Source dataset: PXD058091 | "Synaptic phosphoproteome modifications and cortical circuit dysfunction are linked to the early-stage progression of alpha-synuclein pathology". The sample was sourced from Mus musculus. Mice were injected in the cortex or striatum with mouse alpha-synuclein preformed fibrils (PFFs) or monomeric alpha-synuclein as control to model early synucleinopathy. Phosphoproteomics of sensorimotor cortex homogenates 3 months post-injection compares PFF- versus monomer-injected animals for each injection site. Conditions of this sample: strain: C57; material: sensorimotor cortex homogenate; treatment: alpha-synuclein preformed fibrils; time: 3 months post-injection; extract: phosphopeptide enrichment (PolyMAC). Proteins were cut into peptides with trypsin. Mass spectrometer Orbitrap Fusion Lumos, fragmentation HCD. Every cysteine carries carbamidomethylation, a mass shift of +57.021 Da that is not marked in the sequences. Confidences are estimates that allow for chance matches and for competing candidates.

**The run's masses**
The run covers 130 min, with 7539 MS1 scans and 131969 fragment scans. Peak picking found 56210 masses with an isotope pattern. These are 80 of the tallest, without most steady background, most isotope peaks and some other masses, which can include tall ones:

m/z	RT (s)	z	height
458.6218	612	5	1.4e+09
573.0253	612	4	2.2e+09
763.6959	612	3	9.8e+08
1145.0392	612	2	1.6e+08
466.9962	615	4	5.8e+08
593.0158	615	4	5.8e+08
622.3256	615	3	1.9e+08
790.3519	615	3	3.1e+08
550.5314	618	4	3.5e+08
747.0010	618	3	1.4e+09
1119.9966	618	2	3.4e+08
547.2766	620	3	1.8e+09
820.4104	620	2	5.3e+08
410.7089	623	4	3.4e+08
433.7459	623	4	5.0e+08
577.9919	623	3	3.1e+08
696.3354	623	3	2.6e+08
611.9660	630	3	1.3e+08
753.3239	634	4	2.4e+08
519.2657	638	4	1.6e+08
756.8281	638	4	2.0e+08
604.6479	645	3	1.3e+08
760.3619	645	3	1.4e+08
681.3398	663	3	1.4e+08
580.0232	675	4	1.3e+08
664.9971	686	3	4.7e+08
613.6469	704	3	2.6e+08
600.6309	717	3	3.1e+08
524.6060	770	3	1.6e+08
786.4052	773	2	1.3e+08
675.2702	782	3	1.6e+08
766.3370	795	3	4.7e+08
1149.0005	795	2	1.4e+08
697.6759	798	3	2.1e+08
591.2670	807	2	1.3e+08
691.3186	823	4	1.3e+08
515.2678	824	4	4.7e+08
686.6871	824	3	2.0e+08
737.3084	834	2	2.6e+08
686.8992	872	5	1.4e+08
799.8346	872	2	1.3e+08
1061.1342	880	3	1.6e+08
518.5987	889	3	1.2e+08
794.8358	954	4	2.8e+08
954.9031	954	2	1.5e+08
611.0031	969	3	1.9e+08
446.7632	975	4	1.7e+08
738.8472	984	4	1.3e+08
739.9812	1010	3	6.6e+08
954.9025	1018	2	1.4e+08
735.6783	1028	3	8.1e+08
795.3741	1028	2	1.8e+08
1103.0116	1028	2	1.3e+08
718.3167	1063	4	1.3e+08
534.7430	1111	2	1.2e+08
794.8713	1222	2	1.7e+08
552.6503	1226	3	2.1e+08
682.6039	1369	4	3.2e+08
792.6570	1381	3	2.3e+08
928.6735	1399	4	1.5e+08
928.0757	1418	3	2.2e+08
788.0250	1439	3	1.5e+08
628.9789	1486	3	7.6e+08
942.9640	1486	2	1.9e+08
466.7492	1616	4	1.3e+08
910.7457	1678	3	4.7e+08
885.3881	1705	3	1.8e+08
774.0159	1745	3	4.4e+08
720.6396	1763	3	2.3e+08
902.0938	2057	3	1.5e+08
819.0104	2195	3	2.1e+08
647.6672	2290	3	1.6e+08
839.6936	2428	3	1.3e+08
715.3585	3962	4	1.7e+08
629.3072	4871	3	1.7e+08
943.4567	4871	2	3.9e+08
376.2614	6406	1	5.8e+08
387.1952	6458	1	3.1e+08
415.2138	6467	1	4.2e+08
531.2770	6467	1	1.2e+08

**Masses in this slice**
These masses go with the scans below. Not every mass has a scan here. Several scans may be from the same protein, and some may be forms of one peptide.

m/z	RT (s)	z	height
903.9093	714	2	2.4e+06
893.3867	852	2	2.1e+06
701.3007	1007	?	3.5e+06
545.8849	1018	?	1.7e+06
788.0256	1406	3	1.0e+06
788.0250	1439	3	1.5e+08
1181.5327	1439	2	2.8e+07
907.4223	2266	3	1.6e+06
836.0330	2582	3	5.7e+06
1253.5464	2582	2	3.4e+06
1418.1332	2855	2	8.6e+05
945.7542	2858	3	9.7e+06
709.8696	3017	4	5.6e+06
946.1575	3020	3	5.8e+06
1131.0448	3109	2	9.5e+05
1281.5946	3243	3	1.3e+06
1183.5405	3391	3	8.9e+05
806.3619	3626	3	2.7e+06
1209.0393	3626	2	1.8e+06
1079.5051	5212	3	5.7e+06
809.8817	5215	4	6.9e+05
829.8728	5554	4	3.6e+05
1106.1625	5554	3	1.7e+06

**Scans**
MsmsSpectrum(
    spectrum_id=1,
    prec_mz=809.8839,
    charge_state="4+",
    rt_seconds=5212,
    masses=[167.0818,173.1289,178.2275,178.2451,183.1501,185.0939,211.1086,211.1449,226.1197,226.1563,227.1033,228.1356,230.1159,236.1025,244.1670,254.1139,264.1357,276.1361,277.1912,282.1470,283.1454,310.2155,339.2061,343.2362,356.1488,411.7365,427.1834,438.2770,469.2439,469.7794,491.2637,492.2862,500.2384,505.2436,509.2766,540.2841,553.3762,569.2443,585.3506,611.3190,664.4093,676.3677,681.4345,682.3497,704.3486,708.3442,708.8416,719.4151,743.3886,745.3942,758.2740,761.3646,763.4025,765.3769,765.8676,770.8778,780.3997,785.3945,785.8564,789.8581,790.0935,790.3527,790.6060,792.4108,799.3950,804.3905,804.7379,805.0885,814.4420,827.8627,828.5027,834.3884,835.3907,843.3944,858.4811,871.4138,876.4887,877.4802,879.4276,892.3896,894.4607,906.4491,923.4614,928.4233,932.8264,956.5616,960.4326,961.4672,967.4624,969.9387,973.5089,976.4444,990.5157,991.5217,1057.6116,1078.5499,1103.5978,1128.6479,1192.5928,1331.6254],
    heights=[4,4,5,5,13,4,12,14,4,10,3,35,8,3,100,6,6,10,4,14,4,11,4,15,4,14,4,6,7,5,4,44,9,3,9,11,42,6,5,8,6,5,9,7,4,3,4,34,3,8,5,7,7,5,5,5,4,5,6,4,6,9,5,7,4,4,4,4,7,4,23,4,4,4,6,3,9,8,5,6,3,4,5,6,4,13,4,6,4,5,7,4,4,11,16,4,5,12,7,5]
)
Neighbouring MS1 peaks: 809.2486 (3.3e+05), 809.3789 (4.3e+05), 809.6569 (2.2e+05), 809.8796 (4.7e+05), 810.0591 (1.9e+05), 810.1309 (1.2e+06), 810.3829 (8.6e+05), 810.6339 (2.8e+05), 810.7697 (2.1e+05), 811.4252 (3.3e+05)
Ions assigned:
m/z 244.1670: y2
m/z 343.2362: y3
m/z 553.3762: y5
m/z 277.1912: y5^2
m/z 681.4345: y6
m/z 828.5027: y7
m/z 956.5616: y8
m/z 1057.6116: y9
m/z 1128.6479: y10
m/z 228.1356: b2
m/z 509.2766: b5
m/z 719.4151: b7
m/z 226.1563: y2-18
m/z 664.4093: y6-17
m/z 211.1086: b2-17
m/z 491.2637: b5-18
m/z 973.5089: b10-17
m/z 167.0818: int(PS-18)
m/z 183.1501: int(PL-28)
m/z 185.0939: int(PS)
m/z 211.1449: int(PL)
m/z 226.1197: int(QP)
m/z 227.1033: int(PE)
m/z 230.1159: int(TQ)
m/z 264.1357: int(PPS-18)
m/z 276.1361: int(QF)
m/z 282.1470: int(PPS)
m/z 310.2155: int(PIV)
m/z 339.2061: int(QPI)
m/z 356.1488: int(PEE)
m/z 427.1834: int(PEEA)
m/z 438.2770: int(QPIV)
m/z 492.2862: int(PPSPL)
m/z 500.2384: int(PSSID)
m/z 505.2436: int(TQFQ)
Matches:
* VQPPSPLPSSIDSNS[Phospho]S[Phospho]PEEATQFQPIVPK: 30%
* VQPPSPLPSSIDS[Phospho]NSS[Phospho]PEEATQFQPIVPK: 25%
* VQPPSPLPSSIDS[Phospho]NS[Phospho]SPEEATQFQPIVPK: 10%
* VQPPSPLPS[Phospho]SIDSNSS[Phospho]PEEATQFQPIVPK: 5%
The site of the modification is ambiguous.

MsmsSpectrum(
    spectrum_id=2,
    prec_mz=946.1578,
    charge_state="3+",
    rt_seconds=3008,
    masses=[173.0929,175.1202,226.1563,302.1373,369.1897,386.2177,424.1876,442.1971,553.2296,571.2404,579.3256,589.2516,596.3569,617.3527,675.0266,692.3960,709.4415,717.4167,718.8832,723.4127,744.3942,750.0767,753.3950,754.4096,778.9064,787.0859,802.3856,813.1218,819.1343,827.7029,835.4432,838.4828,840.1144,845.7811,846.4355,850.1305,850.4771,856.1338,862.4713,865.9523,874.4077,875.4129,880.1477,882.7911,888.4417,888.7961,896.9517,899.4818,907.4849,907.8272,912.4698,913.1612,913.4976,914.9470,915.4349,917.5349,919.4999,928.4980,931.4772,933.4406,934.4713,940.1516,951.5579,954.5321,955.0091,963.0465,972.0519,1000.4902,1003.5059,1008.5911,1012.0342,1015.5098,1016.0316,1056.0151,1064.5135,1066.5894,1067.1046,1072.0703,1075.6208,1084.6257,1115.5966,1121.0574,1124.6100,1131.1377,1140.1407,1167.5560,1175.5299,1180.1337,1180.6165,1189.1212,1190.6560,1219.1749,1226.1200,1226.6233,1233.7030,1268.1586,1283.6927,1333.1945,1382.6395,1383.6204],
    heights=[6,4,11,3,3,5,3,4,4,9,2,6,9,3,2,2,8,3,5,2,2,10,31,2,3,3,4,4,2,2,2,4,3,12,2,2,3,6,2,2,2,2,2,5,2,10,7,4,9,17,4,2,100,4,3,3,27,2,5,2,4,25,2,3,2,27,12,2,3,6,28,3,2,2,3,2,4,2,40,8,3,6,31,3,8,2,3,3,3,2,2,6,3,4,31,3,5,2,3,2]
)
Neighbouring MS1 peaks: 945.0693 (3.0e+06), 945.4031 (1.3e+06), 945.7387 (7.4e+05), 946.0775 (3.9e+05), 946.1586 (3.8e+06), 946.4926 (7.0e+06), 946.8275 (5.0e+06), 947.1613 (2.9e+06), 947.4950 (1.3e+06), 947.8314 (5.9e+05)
Ions assigned:
m/z 175.1202: y1
m/z 386.2177: y3
m/z 596.3569: y5
m/z 709.4415: y6
m/z 838.4828: y7
m/z 951.5579: y8
m/z 1008.5911: y9
m/z 1233.7030: y11
m/z 617.3527: y11^2
m/z 778.9064: y13^2
m/z 835.4432: y14^2
m/z 899.4818: y16^2
m/z 1012.0342: y18^2
m/z 1124.6100: y20^2
m/z 1189.1212: y21^2
m/z 1268.1586: y23^2
m/z 845.7811: y23^3
m/z 888.7961: y24^3
m/z 912.4698: y25^3
m/z 173.0929: b2
m/z 302.1373: b3
m/z 589.2516: b6
m/z 718.8832: b14^2
m/z 802.3856: b15^2
m/z 914.9470: b17^2
m/z 1064.5135: b20^2
m/z 1121.0574: b21^2
m/z 1226.1200: b23^2
m/z 369.1897: y3-17
m/z 579.3256: y5-17
m/z 963.0465: y18-98^2
m/z 1075.6208: y20-98^2
m/z 1115.5966: y20-18^2
m/z 1140.1407: y21-98^2
m/z 1180.1337: y21-18^2
m/z 1180.6165: y21-17^2
m/z 1190.6560: y22-98^2
m/z 1219.1749: y23-98^2
m/z 1283.6927: y24-98^2
m/z 442.1971: b5-18
m/z 571.2404: b6-18
m/z 753.3950: b15-98^2
m/z 865.9523: b17-98^2
m/z 1072.0703: b21-98^2
m/z 913.4976: precursor-98^3
m/z 940.1516: precursor-18^3
m/z 226.1563: int(PK)
m/z 1226.6233: b23^2 M+1
Matches:
* TAEGTEPKPQGAIRS[Phospho]PQGLELPLPNR: 99%

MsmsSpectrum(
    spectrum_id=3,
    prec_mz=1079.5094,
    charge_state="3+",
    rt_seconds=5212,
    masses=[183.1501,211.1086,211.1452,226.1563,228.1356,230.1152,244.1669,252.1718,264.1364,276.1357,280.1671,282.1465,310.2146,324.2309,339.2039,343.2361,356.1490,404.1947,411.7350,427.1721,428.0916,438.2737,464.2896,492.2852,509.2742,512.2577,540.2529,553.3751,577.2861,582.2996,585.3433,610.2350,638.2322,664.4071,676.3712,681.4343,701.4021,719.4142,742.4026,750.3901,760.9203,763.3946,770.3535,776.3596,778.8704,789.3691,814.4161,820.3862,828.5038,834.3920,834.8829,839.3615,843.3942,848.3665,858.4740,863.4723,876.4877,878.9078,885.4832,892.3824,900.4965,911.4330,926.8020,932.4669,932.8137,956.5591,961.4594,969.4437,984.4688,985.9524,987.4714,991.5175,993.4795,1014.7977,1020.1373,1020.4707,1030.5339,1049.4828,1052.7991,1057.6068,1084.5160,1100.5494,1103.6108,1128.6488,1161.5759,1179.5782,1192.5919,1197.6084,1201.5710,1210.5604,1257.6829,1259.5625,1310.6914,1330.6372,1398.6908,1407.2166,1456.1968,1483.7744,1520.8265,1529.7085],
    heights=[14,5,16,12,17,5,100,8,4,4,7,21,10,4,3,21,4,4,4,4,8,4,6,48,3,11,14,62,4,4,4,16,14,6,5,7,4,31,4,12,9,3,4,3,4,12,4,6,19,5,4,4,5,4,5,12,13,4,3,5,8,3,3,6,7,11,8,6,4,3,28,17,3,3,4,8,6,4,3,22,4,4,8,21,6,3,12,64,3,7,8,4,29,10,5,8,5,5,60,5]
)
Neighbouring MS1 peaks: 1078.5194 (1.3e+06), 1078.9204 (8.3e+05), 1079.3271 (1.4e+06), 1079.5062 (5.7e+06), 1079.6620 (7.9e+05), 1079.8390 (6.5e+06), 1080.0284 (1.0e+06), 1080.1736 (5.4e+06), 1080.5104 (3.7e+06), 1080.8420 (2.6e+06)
Ions assigned:
m/z 244.1669: y2
m/z 343.2361: y3
m/z 553.3751: y5
m/z 681.4343: y6
m/z 828.5038: y7
m/z 956.5591: y8
m/z 1057.6068: y9
m/z 1128.6488: y10
m/z 1257.6829: y11
m/z 1483.7744: y13
m/z 742.4026: y13^2
m/z 1259.5625: y22^2
m/z 228.1356: b2
m/z 509.2742: b5
m/z 719.4142: b7
m/z 1103.6108: b11
m/z 226.1563: y2-18
m/z 664.4071: y6-17
m/z 1210.5604: y22-98^2
m/z 1456.1968: y27-98^2
m/z 211.1086: b2-17
m/z 701.4021: b7-18
m/z 885.4832: b9-18
m/z 264.1364: int(PPS-18)
m/z 282.1465: int(PPS)
m/z 310.2146: int(PIV)
m/z 339.2039: int(QPI)
m/z 356.1490: int(PEE)
m/z 404.1947: int(QFQ)
m/z 438.2737: int(QPIV)
m/z 492.2852: int(PPSPL)
Matches:
* VQPPSPLPSSIDSNS[Phospho]S[Phospho]PEEATQFQPIVPK: 40%
* VQPPSPLPSSIDS[Phospho]NSS[Phospho]PEEATQFQPIVPK: 30%
* VQPPSPLPSSIDS[Phospho]NS[Phospho]SPEEATQFQPIVPK: 10%
* VQPPSPLPSS[Phospho]IDSNSS[Phospho]PEEATQFQPIVPK: 5%
The site of the modification is ambiguous.

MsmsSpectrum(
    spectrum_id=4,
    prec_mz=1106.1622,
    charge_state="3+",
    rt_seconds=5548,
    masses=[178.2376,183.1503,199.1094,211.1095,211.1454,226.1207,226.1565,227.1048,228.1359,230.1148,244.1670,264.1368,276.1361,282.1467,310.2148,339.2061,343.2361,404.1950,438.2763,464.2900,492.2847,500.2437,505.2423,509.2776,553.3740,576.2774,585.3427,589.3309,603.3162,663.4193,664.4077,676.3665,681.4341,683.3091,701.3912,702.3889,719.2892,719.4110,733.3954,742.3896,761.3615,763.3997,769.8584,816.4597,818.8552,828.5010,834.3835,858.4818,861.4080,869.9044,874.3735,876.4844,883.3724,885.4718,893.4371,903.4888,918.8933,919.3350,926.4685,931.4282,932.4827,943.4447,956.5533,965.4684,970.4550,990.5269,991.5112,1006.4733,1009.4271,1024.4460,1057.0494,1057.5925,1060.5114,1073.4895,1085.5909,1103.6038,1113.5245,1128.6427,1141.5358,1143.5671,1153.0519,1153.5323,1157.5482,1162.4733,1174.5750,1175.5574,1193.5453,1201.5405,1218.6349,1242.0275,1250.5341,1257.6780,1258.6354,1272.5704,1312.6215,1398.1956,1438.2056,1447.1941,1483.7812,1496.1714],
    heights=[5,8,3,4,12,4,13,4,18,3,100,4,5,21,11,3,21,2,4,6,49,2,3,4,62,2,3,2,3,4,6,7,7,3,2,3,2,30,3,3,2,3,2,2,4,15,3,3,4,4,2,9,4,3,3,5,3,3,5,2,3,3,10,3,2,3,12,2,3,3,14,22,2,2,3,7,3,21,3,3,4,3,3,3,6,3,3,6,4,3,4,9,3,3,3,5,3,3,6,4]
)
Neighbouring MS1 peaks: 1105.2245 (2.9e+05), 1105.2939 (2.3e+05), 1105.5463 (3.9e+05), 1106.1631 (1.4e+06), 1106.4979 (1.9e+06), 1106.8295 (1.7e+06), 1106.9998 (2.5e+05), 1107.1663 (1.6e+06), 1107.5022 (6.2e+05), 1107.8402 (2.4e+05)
Ions assigned:
m/z 244.1670: y2
m/z 343.2361: y3
m/z 553.3740: y5
m/z 681.4341: y6
m/z 828.5010: y7
m/z 956.5533: y8
m/z 1057.5925: y9
m/z 1128.6427: y10
m/z 1257.6780: y11
m/z 1483.7812: y13
m/z 742.3896: y13^2
m/z 228.1359: b2
m/z 509.2776: b5
m/z 719.4110: b7
m/z 816.4597: b8
m/z 903.4888: b9
m/z 990.5269: b10
m/z 1103.6038: b11
m/z 1218.6349: b12
m/z 226.1565: y2-18
m/z 664.4077: y6-17
m/z 733.3954: y13-18^2
m/z 1250.5341: y22-98^2
m/z 1496.1714: y27-98^2
m/z 211.1095: b2-17
m/z 701.3912: b7-18
m/z 702.3889: b7-17
m/z 885.4718: b9-18
m/z 1085.5909: b11-18
m/z 1073.4895: precursor-98^3
m/z 183.1503: int(PL-28)
m/z 199.1094: int(PE-28)
m/z 211.1454: int(PL)
m/z 226.1207: int(QP)
m/z 227.1048: int(PE)
m/z 230.1148: int(TQ)
m/z 264.1368: int(PPS-18)
m/z 276.1361: int(QF)
m/z 282.1467: int(PPS)
m/z 310.2148: int(PIV)
m/z 339.2061: int(QPI)
m/z 404.1950: int(QFQ)
m/z 492.2847: int(PPSPL)
m/z 505.2423: int(TQFQ)
m/z 589.3309: int(PPSPLP)
Matches:
* VQPPSPLPSSIDS[Phospho]NS[Phospho]S[Phospho]PEEATQFQPIVPK: 95%

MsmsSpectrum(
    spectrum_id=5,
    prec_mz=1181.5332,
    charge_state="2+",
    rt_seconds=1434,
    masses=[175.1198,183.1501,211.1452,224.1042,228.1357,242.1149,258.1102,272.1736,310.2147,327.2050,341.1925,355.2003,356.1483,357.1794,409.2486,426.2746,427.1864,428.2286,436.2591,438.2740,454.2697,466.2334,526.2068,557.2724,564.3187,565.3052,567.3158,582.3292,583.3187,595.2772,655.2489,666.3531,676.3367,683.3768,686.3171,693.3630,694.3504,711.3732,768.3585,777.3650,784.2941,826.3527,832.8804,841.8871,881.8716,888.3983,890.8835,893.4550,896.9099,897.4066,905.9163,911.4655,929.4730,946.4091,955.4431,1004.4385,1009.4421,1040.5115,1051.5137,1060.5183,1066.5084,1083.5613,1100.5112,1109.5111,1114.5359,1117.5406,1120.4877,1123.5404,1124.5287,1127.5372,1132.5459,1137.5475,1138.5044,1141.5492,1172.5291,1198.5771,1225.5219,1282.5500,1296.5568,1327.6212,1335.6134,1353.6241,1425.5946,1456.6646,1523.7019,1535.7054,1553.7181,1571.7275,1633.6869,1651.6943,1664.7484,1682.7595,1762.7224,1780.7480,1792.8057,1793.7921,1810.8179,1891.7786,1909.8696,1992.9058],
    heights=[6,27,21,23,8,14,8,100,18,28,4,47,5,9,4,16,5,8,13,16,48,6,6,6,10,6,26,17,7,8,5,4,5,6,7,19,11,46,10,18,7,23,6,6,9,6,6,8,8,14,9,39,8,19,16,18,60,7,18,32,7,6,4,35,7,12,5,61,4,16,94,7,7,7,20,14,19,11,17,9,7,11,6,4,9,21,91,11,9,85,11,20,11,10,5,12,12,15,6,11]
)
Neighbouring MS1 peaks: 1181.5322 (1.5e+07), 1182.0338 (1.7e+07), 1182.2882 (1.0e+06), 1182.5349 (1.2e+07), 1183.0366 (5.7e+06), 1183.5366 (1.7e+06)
Ions assigned:
m/z 175.1198: y1
m/z 272.1736: y2
m/z 526.2068: y4
m/z 655.2489: y5
m/z 784.2941: y6
m/z 1009.4421: y8
m/z 1225.5219: y10
m/z 1296.5568: y11
m/z 1425.5946: y12
m/z 1651.6943: y14
m/z 826.3527: y14^2
m/z 1780.7480: y15
m/z 1004.4385: y17^2
m/z 1109.5111: y19^2
m/z 242.1149: b3
m/z 355.2003: b4
m/z 454.2697: b5
m/z 582.3292: b6
m/z 711.3732: b7
m/z 1066.5084: b10
m/z 1137.5475: b11
m/z 1353.6241: b13
m/z 341.1925: y3-98
m/z 428.2286: y4-98
m/z 557.2724: y5-98
m/z 686.3171: y6-98
m/z 911.4655: y8-98
m/z 1040.5115: y9-98
m/z 1127.5372: y10-98
m/z 1198.5771: y11-98
m/z 1327.6212: y12-98
m/z 1456.6646: y13-98
m/z 1553.7181: y14-98
m/z 1633.6869: y14-18
m/z 777.3650: y14-98^2
m/z 1682.7595: y15-98
m/z 1762.7224: y15-18
m/z 841.8871: y15-98^2
m/z 881.8716: y15-18^2
m/z 1810.8179: y16-98
m/z 1891.7786: y16-17
m/z 905.9163: y16-98^2
m/z 955.4431: y17-98^2
m/z 1060.5183: y19-98^2
m/z 1100.5112: y19-18^2
m/z 224.1042: b3-18
m/z 436.2591: b5-18
m/z 564.3187: b6-18
m/z 565.3052: b6-17
m/z 693.3630: b7-18
m/z 694.3504: b7-17
m/z 1335.6134: b13-18
m/z 1992.9058: b19-98
m/z 327.2050: a4
m/z 426.2746: a5
m/z 683.3768: a7
m/z 1132.5459: precursor-98^2
m/z 1172.5291: precursor-18^2
m/z 183.1501: int(PI-28)
m/z 211.1452: int(PI)
m/z 228.1357: int(VQ)
m/z 258.1102: int(QE)
m/z 310.2147: int(PIV)
m/z 356.1483: int(EPE)
m/z 357.1794: int(VQE)
m/z 427.1864: int(PEEA)
m/z 438.2740: int(PIVQ)
m/z 567.3158: int(PIVQE)
Matches:
* GSPIVQEPEEASEPKEESS[Phospho]PR: 95%

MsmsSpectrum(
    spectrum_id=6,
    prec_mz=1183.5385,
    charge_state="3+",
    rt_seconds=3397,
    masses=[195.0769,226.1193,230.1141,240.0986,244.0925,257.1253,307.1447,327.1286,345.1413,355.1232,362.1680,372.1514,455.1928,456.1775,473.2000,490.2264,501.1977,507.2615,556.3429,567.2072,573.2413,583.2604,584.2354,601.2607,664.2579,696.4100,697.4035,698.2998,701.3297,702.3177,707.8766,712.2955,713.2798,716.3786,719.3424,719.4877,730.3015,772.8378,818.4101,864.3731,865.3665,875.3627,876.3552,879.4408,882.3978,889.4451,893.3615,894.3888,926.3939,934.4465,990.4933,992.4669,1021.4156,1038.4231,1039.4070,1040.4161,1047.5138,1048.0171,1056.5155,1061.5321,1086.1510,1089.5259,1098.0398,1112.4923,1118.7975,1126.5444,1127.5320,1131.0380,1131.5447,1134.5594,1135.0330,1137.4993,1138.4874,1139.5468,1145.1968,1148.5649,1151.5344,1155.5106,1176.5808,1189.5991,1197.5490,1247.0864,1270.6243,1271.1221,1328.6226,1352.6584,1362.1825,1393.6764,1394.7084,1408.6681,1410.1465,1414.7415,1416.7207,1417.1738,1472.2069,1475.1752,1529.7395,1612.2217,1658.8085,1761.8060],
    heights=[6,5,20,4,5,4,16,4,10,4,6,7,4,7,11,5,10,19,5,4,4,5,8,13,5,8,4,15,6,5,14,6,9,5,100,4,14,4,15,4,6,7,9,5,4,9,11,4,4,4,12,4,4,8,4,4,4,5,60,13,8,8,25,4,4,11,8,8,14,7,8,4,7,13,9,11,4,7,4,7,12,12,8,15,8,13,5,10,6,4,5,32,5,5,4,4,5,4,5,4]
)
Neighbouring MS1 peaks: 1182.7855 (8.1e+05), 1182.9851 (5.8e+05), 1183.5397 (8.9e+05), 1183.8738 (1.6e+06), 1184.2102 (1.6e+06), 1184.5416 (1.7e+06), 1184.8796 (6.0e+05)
Ions assigned:
m/z 307.1447: y2
m/z 507.2615: y4
m/z 719.3424: y6
m/z 818.4101: y7
m/z 889.4451: y8
m/z 990.4933: y9
m/z 1061.5321: y10
m/z 1414.7415: y13
m/z 707.8766: y13^2
m/z 1658.8085: y15
m/z 879.4408: y16^2
m/z 1056.5155: y20^2
m/z 1197.5490: y22^2
m/z 1247.0864: y23^2
m/z 1328.6226: y24^2
m/z 1410.1465: y25^2
m/z 230.1141: b2
m/z 345.1413: b3
m/z 473.2000: b4
m/z 601.2607: b5
m/z 730.3015: b6
m/z 893.3615: b7
m/z 1155.5106: b9
m/z 701.3297: y6-18
m/z 702.3177: y6-17
m/z 1047.5138: y20-18^2
m/z 1048.0171: y20-17^2
m/z 1098.0398: y21-98^2
m/z 1148.5649: y22-98^2
m/z 327.1286: b3-18
m/z 455.1928: b4-18
m/z 456.1775: b4-17
m/z 584.2354: b5-17
m/z 712.2955: b6-18
m/z 713.2798: b6-17
m/z 875.3627: b7-18
m/z 1038.4231: b8-18
m/z 1039.4070: b8-17
m/z 1137.4993: b9-18
m/z 865.3665: a7
m/z 226.1193: int(PQ)
m/z 244.0925: int(QD)
m/z 257.1253: int(QQ)
m/z 372.1514: int(QDQ)
m/z 501.1977: int(DQQE)
m/z 1040.4161: b8-17 M+1
Matches:
* TQDQQEYYVTT[Phospho]PGAEVEDPQKATAVPDSLCK: 95%

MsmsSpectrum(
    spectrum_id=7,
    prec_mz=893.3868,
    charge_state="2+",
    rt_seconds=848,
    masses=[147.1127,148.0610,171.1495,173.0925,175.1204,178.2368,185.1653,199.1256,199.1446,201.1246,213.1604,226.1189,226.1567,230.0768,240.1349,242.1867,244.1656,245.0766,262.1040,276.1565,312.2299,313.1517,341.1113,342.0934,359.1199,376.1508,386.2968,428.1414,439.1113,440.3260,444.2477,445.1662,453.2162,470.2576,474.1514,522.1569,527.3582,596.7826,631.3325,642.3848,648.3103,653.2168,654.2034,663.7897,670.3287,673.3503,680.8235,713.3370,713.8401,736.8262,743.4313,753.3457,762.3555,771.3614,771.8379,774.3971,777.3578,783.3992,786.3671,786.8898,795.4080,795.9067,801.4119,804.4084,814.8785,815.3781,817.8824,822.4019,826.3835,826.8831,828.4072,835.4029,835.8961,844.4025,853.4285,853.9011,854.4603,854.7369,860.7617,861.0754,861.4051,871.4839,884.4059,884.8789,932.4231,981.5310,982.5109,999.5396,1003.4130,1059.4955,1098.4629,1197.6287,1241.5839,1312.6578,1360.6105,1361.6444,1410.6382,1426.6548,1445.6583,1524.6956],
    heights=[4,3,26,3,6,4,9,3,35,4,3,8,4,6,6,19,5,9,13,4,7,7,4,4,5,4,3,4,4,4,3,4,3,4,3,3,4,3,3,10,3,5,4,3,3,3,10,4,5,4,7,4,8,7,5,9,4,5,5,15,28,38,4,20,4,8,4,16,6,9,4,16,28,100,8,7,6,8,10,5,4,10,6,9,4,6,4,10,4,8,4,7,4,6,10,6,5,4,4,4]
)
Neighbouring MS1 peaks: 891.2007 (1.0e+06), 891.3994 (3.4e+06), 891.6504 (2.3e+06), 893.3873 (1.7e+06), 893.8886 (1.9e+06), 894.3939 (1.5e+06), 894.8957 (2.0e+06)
Ions assigned:
m/z 148.0610: y1
m/z 262.1040: y2
m/z 376.1508: y3
m/z 199.1446: b2
m/z 312.2299: b3
m/z 440.3260: b4
m/z 527.3582: b5
m/z 642.3848: b6
m/z 743.4313: b7
m/z 871.4839: b8
m/z 999.5396: b9
m/z 1410.6382: b12
m/z 245.0766: y2-17
m/z 359.1199: y3-17
m/z 474.1514: y4-17
m/z 854.4603: b8-17
m/z 981.5310: b9-18
m/z 982.5109: b9-17
m/z 1197.6287: b11-98
m/z 1312.6578: b12-98
m/z 713.8401: b13-98^2
m/z 171.1495: a2
m/z 844.4025: precursor-98^2
m/z 884.8789: precursor-17^2
m/z 444.2477: int(LKSD)
Matches:
* VVLKSDTQQS[Phospho]EDNNE: 99%

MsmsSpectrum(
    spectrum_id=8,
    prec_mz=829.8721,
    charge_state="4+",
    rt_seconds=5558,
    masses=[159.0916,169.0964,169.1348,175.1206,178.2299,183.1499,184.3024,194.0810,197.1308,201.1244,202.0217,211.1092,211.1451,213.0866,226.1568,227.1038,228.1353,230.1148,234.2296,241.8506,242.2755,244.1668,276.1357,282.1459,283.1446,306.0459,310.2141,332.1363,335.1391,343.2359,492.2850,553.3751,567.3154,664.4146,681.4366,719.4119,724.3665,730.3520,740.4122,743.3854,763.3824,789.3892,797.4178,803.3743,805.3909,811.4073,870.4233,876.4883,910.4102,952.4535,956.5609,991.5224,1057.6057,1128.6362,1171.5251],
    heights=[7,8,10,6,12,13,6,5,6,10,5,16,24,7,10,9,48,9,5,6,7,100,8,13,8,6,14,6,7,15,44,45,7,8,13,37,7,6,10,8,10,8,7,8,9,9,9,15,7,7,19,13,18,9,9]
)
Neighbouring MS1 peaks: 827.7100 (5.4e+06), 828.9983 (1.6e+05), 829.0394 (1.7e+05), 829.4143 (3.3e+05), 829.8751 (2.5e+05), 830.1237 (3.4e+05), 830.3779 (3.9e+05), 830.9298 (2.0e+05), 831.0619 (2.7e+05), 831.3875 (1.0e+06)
Ions assigned:
m/z 244.1668: y2
m/z 343.2359: y3
m/z 553.3751: y5
m/z 681.4366: y6
m/z 956.5609: y8
m/z 1057.6057: y9
m/z 1128.6362: y10
m/z 228.1353: b2
m/z 719.4119: b7
m/z 226.1568: y2-18
m/z 211.1092: b2-17
m/z 169.1348: int(VP-28)
m/z 183.1499: int(PL-28)
m/z 197.1308: int(VP)
m/z 211.1451: int(PL)
m/z 227.1038: int(PE)
m/z 230.1148: int(TQ)
m/z 276.1357: int(QF)
m/z 282.1459: int(PPS)
m/z 310.2141: int(PIV)
m/z 492.2850: int(PPSPL)
Matches:
* VQPPSPLPSS[Phospho]IDSNS[Phospho]S[Phospho]PEEATQFQPIVPK: 15%
* VQPPSPLPSSIDS[Phospho]NS[Phospho]S[Phospho]PEEATQFQPIVPK: 15%
* VQPPSPLPSS[Phospho]IDS[Phospho]NSS[Phospho]PEEATQFQPIVPK: 10%
* VQPPSPLPS[Phospho]SIDSNS[Phospho]S[Phospho]PEEATQFQPIVPK: 10%
The site of the modification is ambiguous.

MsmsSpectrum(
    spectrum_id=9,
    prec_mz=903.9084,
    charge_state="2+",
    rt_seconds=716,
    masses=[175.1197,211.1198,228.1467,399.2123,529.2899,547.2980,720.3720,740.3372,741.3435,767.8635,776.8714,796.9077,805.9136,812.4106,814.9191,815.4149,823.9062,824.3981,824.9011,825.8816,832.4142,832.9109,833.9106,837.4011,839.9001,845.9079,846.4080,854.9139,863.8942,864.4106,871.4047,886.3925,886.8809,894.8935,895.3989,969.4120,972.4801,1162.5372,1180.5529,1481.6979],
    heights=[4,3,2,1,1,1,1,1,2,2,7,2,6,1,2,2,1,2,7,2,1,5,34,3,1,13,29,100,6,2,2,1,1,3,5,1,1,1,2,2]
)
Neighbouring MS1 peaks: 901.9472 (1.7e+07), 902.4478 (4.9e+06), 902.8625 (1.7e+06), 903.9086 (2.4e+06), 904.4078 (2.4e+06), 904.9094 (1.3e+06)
Ions assigned:
m/z 175.1197: y1
m/z 228.1467: b2
m/z 720.3720: b6
m/z 1180.5529: b10
m/z 529.2899: y4-98
m/z 1481.6979: y12-98
m/z 741.3435: y12-98^2
m/z 211.1198: b2-17
m/z 1162.5372: b10-18
m/z 767.8635: b13-98^2
m/z 854.9139: precursor-98^2
m/z 894.8935: precursor-18^2
m/z 895.3989: precursor-17^2
Matches:
* ARSYIETETES[Phospho]RER: 70%
* ARSYIET[Phospho]ETESRER: 10%
* ARSYIETET[Phospho]ESRER: 10%
The site of the modification is ambiguous.

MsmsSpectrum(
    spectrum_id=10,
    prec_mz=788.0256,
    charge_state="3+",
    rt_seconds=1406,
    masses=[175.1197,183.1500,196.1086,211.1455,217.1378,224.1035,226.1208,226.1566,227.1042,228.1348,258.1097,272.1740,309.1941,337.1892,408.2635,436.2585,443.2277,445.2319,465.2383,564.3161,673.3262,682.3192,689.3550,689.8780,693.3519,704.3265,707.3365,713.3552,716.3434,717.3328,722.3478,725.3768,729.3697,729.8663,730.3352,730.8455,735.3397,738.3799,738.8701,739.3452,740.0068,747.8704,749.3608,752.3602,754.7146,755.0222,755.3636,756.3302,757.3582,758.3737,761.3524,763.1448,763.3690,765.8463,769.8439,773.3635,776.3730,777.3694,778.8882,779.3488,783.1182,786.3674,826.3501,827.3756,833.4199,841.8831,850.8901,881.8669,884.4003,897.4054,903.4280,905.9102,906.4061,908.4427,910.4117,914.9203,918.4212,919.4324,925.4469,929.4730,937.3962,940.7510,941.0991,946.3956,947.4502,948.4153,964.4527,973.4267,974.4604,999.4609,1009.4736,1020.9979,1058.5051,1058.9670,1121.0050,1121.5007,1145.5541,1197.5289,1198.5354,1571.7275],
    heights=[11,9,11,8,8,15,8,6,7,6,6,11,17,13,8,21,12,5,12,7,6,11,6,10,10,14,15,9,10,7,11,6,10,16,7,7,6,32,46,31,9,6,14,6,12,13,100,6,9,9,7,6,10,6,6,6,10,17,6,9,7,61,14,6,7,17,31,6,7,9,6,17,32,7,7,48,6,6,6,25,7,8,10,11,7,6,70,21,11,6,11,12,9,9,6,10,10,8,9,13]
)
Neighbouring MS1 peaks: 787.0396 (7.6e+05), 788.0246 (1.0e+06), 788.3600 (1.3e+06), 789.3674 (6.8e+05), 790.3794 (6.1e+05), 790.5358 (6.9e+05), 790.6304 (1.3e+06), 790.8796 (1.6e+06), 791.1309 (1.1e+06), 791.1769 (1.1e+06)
Ions assigned:
m/z 175.1197: y1
m/z 272.1740: y2
m/z 704.3265: y6
m/z 929.4730: y8
m/z 465.2383: y8^2
m/z 1145.5541: y10
m/z 673.3262: y12^2
m/z 1571.7275: y14
m/z 786.3674: y14^2
m/z 850.8901: y15^2
m/z 914.9203: y16^2
m/z 964.4527: y17^2
m/z 1020.9979: y18^2
m/z 713.3552: y19^3
m/z 777.3694: y14-18^2
m/z 841.8831: y15-18^2
m/z 905.9102: y16-18^2
m/z 906.4061: y16-17^2
m/z 224.1035: b3-98
m/z 337.1892: b4-98
m/z 436.2585: b5-98
m/z 564.3161: b6-98
m/z 755.3636: precursor-98^3
m/z 183.1500: int(PI-28)
m/z 211.1455: int(PI)
m/z 226.1566: int(PK)
m/z 227.1042: int(EP)
m/z 228.1348: int(VQ)
m/z 258.1097: int(QE)
Matches:
* GS[Phospho]PIVQEPEEASEPKEESSPR: 99%

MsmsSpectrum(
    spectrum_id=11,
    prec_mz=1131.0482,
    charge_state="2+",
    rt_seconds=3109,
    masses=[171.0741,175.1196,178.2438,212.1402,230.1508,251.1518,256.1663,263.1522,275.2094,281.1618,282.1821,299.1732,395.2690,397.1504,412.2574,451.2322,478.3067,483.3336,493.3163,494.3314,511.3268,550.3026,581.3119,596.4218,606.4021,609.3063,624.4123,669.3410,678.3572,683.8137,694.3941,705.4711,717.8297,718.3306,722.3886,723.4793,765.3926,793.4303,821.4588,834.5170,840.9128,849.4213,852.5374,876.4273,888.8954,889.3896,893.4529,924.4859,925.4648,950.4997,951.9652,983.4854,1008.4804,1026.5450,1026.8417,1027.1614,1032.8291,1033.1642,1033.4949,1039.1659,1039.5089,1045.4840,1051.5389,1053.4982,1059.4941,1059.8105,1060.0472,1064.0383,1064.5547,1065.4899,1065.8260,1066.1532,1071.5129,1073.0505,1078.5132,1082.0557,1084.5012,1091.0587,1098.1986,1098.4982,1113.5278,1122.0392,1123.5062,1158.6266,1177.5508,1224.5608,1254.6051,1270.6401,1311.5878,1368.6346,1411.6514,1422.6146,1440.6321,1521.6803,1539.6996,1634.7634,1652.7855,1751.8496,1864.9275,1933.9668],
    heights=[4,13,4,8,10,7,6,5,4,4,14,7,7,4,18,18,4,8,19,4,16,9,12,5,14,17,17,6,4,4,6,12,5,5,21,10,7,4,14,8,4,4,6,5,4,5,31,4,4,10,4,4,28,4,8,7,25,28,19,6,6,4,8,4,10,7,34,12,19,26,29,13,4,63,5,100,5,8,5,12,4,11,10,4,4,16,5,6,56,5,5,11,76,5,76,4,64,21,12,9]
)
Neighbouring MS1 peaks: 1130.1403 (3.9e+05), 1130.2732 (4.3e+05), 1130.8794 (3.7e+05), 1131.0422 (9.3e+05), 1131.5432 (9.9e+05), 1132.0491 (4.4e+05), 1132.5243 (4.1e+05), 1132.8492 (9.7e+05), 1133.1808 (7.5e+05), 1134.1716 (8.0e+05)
Ions assigned:
m/z 175.1196: y1
m/z 451.2322: y3
m/z 550.3026: y4
m/z 678.3572: y5
m/z 765.3926: y6
m/z 893.4529: y7
m/z 1008.4804: y8
m/z 1123.5062: y9
m/z 1224.5608: y10
m/z 1311.5878: y11
m/z 1440.6321: y12
m/z 1539.6996: y13
m/z 1652.7855: y14
m/z 1751.8496: y15
m/z 876.4273: y15^2
m/z 1864.9275: y16
m/z 230.1508: b2
m/z 397.1504: b3
m/z 609.3063: b5
m/z 722.3886: b6
m/z 821.4588: b7
m/z 950.4997: b8
m/z 1368.6346: b12
m/z 1422.6146: y12-18
m/z 1521.6803: y13-18
m/z 1634.7634: y14-18
m/z 1933.9668: y17-98
m/z 212.1402: b2-18
m/z 299.1732: b3-98
m/z 412.2574: b4-98
m/z 511.3268: b5-98
m/z 624.4123: b6-98
m/z 723.4793: b7-98
m/z 581.3119: a5
m/z 694.3941: a6
m/z 1082.0557: precursor-98^2
m/z 1122.0392: precursor-18^2
Matches:
* KTS[Phospho]LVIVESTDDQSQVFER: 95%

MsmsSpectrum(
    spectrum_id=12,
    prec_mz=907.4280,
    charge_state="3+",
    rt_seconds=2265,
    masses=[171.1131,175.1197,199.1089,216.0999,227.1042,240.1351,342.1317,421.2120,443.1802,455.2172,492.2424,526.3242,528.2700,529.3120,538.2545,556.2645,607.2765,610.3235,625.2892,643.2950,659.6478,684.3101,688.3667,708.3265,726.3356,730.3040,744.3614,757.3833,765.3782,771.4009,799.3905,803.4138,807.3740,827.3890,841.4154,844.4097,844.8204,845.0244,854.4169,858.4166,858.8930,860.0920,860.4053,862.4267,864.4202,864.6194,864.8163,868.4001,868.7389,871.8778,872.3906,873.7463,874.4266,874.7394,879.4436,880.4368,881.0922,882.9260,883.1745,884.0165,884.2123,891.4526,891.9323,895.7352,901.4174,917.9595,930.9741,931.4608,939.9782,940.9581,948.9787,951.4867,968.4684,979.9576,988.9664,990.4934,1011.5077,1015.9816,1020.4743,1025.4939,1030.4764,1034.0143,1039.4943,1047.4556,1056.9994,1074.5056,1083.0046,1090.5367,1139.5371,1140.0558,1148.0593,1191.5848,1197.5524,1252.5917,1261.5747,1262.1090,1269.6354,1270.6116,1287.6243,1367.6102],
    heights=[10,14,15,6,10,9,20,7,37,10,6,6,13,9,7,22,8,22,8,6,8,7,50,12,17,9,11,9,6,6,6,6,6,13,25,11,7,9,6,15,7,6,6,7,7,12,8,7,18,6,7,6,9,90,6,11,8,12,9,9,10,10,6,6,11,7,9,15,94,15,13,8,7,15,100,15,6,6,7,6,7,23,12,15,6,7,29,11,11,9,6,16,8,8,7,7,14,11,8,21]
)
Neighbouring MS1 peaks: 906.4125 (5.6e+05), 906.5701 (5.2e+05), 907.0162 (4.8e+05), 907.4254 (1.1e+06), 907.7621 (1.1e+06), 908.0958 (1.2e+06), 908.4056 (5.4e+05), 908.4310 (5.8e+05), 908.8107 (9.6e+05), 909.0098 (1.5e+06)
Ions assigned:
m/z 175.1197: y1
m/z 492.2424: y4
m/z 688.3667: y6
m/z 1367.6102: y11
m/z 684.3101: y11^2
m/z 827.3890: y14^2
m/z 988.9664: y17^2
m/z 1039.4943: y18^2
m/z 1083.0046: y19^2
m/z 1139.5371: y20^2
m/z 1261.5747: y22^2
m/z 873.7463: y23^3
m/z 199.1089: b2
m/z 443.1802: b4
m/z 556.2645: b5
m/z 643.2950: b6
m/z 862.4267: b16^2
m/z 771.4009: y7-98
m/z 1269.6354: y11-98
m/z 891.4526: y16-98^2
m/z 939.9782: y17-98^2
m/z 979.9576: y17-18^2
m/z 990.4934: y18-98^2
m/z 1030.4764: y18-18^2
m/z 1034.0143: y19-98^2
m/z 1074.5056: y19-17^2
m/z 1148.0593: y21-98^2
m/z 1252.5917: y22-18^2
m/z 538.2545: b5-18
m/z 625.2892: b6-18
m/z 726.3356: b7-18
m/z 171.1131: a2
m/z 528.2700: a5
m/z 901.4174: precursor-18^3
m/z 227.1042: int(PE)
m/z 342.1317: int(PED)
m/z 455.2172: int(PEDI)
m/z 610.3235: int(PPEGTK)
Matches:
* TPEDISTPPEGTKPCLQT[Phospho]PVTSER: 99%

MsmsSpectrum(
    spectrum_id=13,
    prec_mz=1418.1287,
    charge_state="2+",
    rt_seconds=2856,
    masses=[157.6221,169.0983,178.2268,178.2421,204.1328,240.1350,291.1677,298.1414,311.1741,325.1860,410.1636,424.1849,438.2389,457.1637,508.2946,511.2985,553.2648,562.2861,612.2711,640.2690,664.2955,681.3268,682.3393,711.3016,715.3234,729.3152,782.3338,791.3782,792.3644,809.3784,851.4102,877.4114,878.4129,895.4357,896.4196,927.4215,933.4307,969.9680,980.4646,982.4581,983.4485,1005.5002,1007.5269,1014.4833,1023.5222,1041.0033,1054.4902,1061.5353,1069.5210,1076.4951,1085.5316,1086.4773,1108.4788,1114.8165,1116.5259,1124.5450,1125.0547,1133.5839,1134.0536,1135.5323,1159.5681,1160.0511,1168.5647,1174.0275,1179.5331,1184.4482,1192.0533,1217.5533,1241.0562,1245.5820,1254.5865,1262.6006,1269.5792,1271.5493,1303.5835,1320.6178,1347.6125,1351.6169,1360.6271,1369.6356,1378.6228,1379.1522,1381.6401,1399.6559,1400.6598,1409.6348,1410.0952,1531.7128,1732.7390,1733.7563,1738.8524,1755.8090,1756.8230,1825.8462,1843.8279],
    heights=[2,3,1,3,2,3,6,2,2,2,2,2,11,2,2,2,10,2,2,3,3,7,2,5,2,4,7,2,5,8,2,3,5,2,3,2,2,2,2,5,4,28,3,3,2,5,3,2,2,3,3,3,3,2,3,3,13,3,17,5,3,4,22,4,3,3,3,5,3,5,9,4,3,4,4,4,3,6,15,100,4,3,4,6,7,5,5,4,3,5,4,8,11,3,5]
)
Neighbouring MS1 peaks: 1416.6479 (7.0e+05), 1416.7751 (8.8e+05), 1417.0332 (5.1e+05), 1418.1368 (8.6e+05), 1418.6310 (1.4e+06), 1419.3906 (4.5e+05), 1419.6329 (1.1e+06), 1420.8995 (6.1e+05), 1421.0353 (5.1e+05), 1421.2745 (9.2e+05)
Ions assigned:
m/z 204.1328: y2
m/z 291.1677: y3
m/z 438.2389: y4
m/z 553.2648: y5
m/z 681.3268: y6
m/z 809.3784: y7
m/z 1005.5002: y9
m/z 1262.6006: y11
m/z 1399.6559: y12
m/z 1755.8090: y15
m/z 878.4129: y15^2
m/z 729.3152: b8
m/z 664.2955: y6-17
m/z 791.3782: y7-18
m/z 792.3644: y7-17
m/z 1116.5259: y10-18
m/z 1245.5820: y11-17
m/z 1381.6401: y12-18
m/z 1124.5450: y21-98^2
m/z 640.2690: b7-18
m/z 711.3016: b8-18
m/z 782.3338: b9-18
m/z 982.4581: b11-98
m/z 1732.7390: b17-98
m/z 240.1350: int(PAA)
m/z 311.1741: int(PAAA)
m/z 325.1860: int(PVQ)
m/z 1400.6598: y12 M+1
m/z 1733.7563: b17-98 M+1
m/z 1756.8230: y15 M+1
Matches:
* TEGDSPAAALS[Phospho]PQMHQEPVQQDFSGK: 85%

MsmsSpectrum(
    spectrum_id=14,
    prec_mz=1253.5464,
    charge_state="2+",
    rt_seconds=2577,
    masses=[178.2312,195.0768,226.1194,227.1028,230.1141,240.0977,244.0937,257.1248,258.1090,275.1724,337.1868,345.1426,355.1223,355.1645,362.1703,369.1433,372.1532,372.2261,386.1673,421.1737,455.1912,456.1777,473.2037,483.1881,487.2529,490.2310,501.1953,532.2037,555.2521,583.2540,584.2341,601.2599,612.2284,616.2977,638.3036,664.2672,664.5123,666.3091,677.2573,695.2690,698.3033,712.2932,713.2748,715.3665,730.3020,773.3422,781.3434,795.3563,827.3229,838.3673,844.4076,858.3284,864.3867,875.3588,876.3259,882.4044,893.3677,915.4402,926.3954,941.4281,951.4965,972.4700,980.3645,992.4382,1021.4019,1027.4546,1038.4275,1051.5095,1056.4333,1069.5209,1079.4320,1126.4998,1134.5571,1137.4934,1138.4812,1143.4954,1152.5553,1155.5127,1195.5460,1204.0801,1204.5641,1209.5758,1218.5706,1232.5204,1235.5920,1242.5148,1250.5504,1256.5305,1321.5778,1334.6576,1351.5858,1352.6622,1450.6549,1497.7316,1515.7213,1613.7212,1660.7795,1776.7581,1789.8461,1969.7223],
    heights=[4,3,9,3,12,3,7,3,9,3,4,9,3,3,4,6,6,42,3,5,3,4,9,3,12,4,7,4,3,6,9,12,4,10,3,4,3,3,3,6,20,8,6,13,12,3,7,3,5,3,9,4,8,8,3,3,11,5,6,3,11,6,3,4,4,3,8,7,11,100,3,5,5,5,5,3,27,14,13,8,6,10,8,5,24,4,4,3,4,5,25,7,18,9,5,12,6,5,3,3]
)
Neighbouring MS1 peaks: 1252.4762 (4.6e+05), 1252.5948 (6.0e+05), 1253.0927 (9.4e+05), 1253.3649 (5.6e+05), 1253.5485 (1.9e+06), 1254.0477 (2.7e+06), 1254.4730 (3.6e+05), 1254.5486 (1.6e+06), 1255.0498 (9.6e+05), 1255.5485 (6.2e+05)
Compared with scan 6, the neutral mass is about 1042.52 Da lighter. Recurring here: scan 6's b2, b3, b4, b5, b6, b7 and b9. Moved by the same mass: scan 6's y13 to 372.2261 (y3 here), y15 to 616.2977 (y5 here).
Ions assigned:
m/z 275.1724: y2
m/z 372.2261: y3
m/z 487.2529: y4
m/z 616.2977: y5
m/z 715.3665: y6
m/z 844.4076: y7
m/z 915.4402: y8
m/z 972.4700: y9
m/z 1069.5209: y10
m/z 1351.5858: y12
m/z 1450.6549: y13
m/z 1613.7212: y14
m/z 230.1141: b2
m/z 345.1426: b3
m/z 473.2037: b4
m/z 601.2599: b5
m/z 730.3020: b6
m/z 893.3677: b7
m/z 1056.4333: b8
m/z 1155.5127: b9
m/z 1051.5095: y10-18
m/z 1152.5553: y11-98
m/z 1232.5204: y11-18
m/z 1352.6622: y13-98
m/z 455.1912: b4-18
m/z 456.1777: b4-17
m/z 583.2540: b5-18
m/z 584.2341: b5-17
m/z 712.2932: b6-18
m/z 713.2748: b6-17
m/z 875.3588: b7-18
m/z 1038.4275: b8-18
m/z 1137.4934: b9-18
m/z 1138.4812: b9-17
m/z 1204.5641: precursor-98^2
m/z 226.1194: int(PQ)
m/z 240.0977: int(QE-18)
m/z 244.0937: int(QD)
m/z 257.1248: int(QQ)
m/z 258.1090: int(QE)
m/z 355.1645: int(PGAE)
m/z 372.1532: int(QDQ)
m/z 386.1673: int(QQE)
m/z 421.1737: int(QEY)
m/z 501.1953: int(DQQE)
m/z 555.2521: int(EYYV)
Matches:
* TQDQQEYYVTT[Phospho]PGAEVEDPQK: 99%

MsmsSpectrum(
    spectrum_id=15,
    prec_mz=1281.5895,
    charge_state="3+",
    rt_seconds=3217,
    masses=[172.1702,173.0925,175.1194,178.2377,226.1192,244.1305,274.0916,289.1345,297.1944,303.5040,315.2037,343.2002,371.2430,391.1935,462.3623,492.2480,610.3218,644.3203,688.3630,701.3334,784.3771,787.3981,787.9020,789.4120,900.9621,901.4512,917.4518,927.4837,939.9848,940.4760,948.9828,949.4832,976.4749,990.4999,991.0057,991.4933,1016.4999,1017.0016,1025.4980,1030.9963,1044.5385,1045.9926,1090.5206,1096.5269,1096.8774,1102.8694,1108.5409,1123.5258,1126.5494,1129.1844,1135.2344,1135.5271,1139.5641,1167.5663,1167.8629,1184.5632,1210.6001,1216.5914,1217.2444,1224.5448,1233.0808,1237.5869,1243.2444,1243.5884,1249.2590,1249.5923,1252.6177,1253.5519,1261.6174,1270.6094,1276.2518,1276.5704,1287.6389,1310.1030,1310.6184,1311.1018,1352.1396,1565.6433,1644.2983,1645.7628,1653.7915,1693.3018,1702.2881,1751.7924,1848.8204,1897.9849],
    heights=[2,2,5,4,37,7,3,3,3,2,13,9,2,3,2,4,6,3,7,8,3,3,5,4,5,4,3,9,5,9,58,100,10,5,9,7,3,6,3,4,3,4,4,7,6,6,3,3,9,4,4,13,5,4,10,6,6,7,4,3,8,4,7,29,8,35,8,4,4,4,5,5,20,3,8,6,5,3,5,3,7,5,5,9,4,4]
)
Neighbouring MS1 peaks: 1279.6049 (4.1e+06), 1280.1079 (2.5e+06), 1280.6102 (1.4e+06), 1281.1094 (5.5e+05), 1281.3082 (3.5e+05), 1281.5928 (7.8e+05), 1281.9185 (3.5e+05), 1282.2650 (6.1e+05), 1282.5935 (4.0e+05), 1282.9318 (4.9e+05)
Against scan 12, the neutral mass is about 1122.48 Da heavier. The peaks in common include scan 12's y1, y4 and y6. Shifted by that mass: scan 12's b4 to 1565.6433 (b14 here).
Ions assigned:
m/z 175.1194: y1
m/z 391.1935: y3
m/z 492.2480: y4
m/z 688.3630: y6
m/z 789.4120: y7
m/z 1287.6389: y11
m/z 644.3203: y11^2
m/z 787.3981: y14^2
m/z 948.9828: y17^2
m/z 1139.5641: y20^2
m/z 1310.1030: y23^2
m/z 173.0925: b2
m/z 244.1305: b3
m/z 343.2002: b4
m/z 1224.5448: b11
m/z 1565.6433: b14
m/z 1270.6094: y11-17
m/z 939.9848: y17-18^2
m/z 940.4760: y17-17^2
m/z 990.4999: y18-98^2
m/z 1352.1396: y24-17^2
m/z 226.1192: b3-18
m/z 1025.4980: b10-98
m/z 1126.5494: b11-98
m/z 1848.8204: b17-98
m/z 315.2037: a4
m/z 610.3218: int(PPEGTK)
m/z 787.9020: y14^2 M+1
m/z 949.4832: y17^2 M+1
m/z 991.0057: y18-98^2 M+1
Matches:
* ATAVPDS[Phospho]LCKTPEDIST[Phospho]PPEGTKPCLQTPVTSER: 60%
* ATAVPDSLCKT[Phospho]PEDIST[Phospho]PPEGTKPCLQTPVTSER: 25%
The site of the modification is ambiguous.

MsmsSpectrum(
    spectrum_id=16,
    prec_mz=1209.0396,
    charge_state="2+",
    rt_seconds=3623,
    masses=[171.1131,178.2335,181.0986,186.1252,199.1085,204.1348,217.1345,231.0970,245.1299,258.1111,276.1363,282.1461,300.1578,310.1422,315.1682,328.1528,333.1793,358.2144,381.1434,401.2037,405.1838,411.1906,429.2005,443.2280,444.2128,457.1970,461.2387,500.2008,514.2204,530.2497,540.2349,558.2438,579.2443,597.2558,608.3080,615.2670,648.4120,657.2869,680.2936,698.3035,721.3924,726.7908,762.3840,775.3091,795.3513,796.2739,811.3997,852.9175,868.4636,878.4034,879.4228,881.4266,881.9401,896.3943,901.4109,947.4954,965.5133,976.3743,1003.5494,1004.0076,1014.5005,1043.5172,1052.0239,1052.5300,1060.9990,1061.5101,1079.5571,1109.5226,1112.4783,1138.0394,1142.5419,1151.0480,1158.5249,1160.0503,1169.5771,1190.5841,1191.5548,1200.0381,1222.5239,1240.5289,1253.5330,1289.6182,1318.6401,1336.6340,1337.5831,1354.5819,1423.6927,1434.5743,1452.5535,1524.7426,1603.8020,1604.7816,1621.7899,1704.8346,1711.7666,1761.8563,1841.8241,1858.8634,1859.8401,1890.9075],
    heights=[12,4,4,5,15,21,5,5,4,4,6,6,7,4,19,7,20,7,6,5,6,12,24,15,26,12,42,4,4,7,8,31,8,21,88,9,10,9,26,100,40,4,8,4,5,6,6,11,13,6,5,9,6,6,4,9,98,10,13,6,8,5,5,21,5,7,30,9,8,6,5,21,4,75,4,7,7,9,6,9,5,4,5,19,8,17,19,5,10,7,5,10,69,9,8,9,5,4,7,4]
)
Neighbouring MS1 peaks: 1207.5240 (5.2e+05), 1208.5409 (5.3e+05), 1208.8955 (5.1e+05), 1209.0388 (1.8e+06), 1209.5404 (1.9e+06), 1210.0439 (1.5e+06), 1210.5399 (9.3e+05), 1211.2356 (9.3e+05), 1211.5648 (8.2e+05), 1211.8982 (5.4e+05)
Ions assigned:
m/z 204.1348: y2
m/z 333.1793: y3
m/z 461.2387: y4
m/z 608.3080: y5
m/z 721.3924: y6
m/z 868.4636: y7
m/z 965.5133: y8
m/z 1079.5571: y9
m/z 1423.6927: y12
m/z 1524.7426: y13
m/z 1621.7899: y14
m/z 811.3997: y14^2
m/z 1859.8401: y16
m/z 1158.5249: y20^2
m/z 199.1085: b2
m/z 300.1578: b3
m/z 429.2005: b4
m/z 558.2438: b5
m/z 615.2670: b6
m/z 796.2739: b7
m/z 1452.5535: b13
m/z 186.1252: y2-18
m/z 315.1682: y3-18
m/z 443.2280: y4-18
m/z 444.2128: y4-17
m/z 947.4954: y8-18
m/z 1190.5841: y10-17
m/z 1318.6401: y11-18
m/z 1603.8020: y14-18
m/z 1604.7816: y14-17
m/z 1704.8346: y15-98
m/z 852.9175: y15-98^2
m/z 1761.8563: y16-98
m/z 1841.8241: y16-18
m/z 881.4266: y16-98^2
m/z 1890.9075: y17-98
m/z 1060.9990: y19-98^2
m/z 1109.5226: y20-98^2
m/z 181.0986: b2-18
m/z 282.1461: b3-18
m/z 411.1906: b4-18
m/z 540.2349: b5-18
m/z 597.2558: b6-18
m/z 698.3035: b7-98
m/z 795.3513: b8-98
m/z 896.3943: b9-98
m/z 976.3743: b9-18
m/z 1112.4783: b11-98
m/z 1240.5289: b12-98
m/z 1354.5819: b13-98
m/z 1858.8634: b17-98
m/z 171.1131: a2
m/z 401.2037: a4
m/z 530.2497: a5
m/z 1160.0503: precursor-98^2
m/z 1200.0381: precursor-18^2
m/z 217.1345: int(PF-28)
m/z 231.0970: int(TE)
m/z 245.1299: int(PF)
m/z 258.1111: int(EQ)
m/z 276.1363: int(FQ)
m/z 310.1422: int(PTE-18)
m/z 328.1528: int(PTE)
m/z 358.2144: int(PFL)
m/z 457.1970: int(PTEE)
m/z 514.2204: int(PTEEG)
m/z 657.2869: int(PTSEQN)
m/z 762.3840: int(PFLFQE)
m/z 1061.5101: y19-98^2 M+1
Matches:
* TPTEEGT[Phospho]PTSEQNPFLFQEGK: 99%

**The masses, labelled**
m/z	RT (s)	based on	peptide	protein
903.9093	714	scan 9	ARSYIETETES[Phospho]RER (site uncertain)	Ank2
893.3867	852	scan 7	VVLKSDTQQS[Phospho]EDNNE	Ank2
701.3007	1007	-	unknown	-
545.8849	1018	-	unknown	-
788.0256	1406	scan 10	GS[Phospho]PIVQEPEEASEPKEESSPR	Ank2
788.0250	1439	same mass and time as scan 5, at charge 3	GSPIVQEPEEASEPKEESS[Phospho]PR	Ank2
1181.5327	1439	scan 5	GSPIVQEPEEASEPKEESS[Phospho]PR	Ank2
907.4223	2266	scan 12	TPEDISTPPEGTKPCLQT[Phospho]PVTSER	Ank2
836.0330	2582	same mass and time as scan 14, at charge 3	TQDQQEYYVTT[Phospho]PGAEVEDPQK	Ank2
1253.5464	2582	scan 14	TQDQQEYYVTT[Phospho]PGAEVEDPQK	Ank2
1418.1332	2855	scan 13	TEGDSPAAALS[Phospho]PQMHQEPVQQDFSGK	Ank2
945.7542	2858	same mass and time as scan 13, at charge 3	TEGDSPAAALS[Phospho]PQMHQEPVQQDFSGK	Ank2
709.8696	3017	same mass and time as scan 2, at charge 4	TAEGTEPKPQGAIRS[Phospho]PQGLELPLPNR	Ank2
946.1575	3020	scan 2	TAEGTEPKPQGAIRS[Phospho]PQGLELPLPNR	Ank2
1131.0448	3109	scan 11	KTS[Phospho]LVIVESTDDQSQVFER	Ank2
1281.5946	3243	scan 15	ATAVPDS[Phospho]LCKTPEDIST[Phospho]PPEGTKPCLQTPVTSER (site uncertain)	Ank2
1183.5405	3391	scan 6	TQDQQEYYVTT[Phospho]PGAEVEDPQKATAVPDSLCK	Ank2
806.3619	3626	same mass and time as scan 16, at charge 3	TPTEEGT[Phospho]PTSEQNPFLFQEGK	Ank2
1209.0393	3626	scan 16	TPTEEGT[Phospho]PTSEQNPFLFQEGK	Ank2
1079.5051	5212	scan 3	VQPPSPLPSSIDSNS[Phospho]S[Phospho]PEEATQFQPIVPK (site uncertain)	Ank2
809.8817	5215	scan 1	VQPPSPLPSSIDSNS[Phospho]S[Phospho]PEEATQFQPIVPK (only a guess)	Ank2, if the peptide is right
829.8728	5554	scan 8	VQPPSPLPSS[Phospho]IDSNS[Phospho]S[Phospho]PEEATQFQPIVPK (only a guess)	Ank2, if the peptide is right
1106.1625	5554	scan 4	VQPPSPLPSSIDS[Phospho]NS[Phospho]S[Phospho]PEEATQFQPIVPK	Ank2

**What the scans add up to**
- Scans 2, 3, 4, 5, 6, 7, 9, 10, 11, 12, 13, 14, 15 and 16: 12 peptides of Ankyrin-2 (Ank2, Q8C8R3). These scans cover residues 2350-2375, 2649-2677, 3044-3064, 3360-3373, 3682-3802 and 3884-3898 of its 3898 residues. Scans 1 and 8 may belong here too.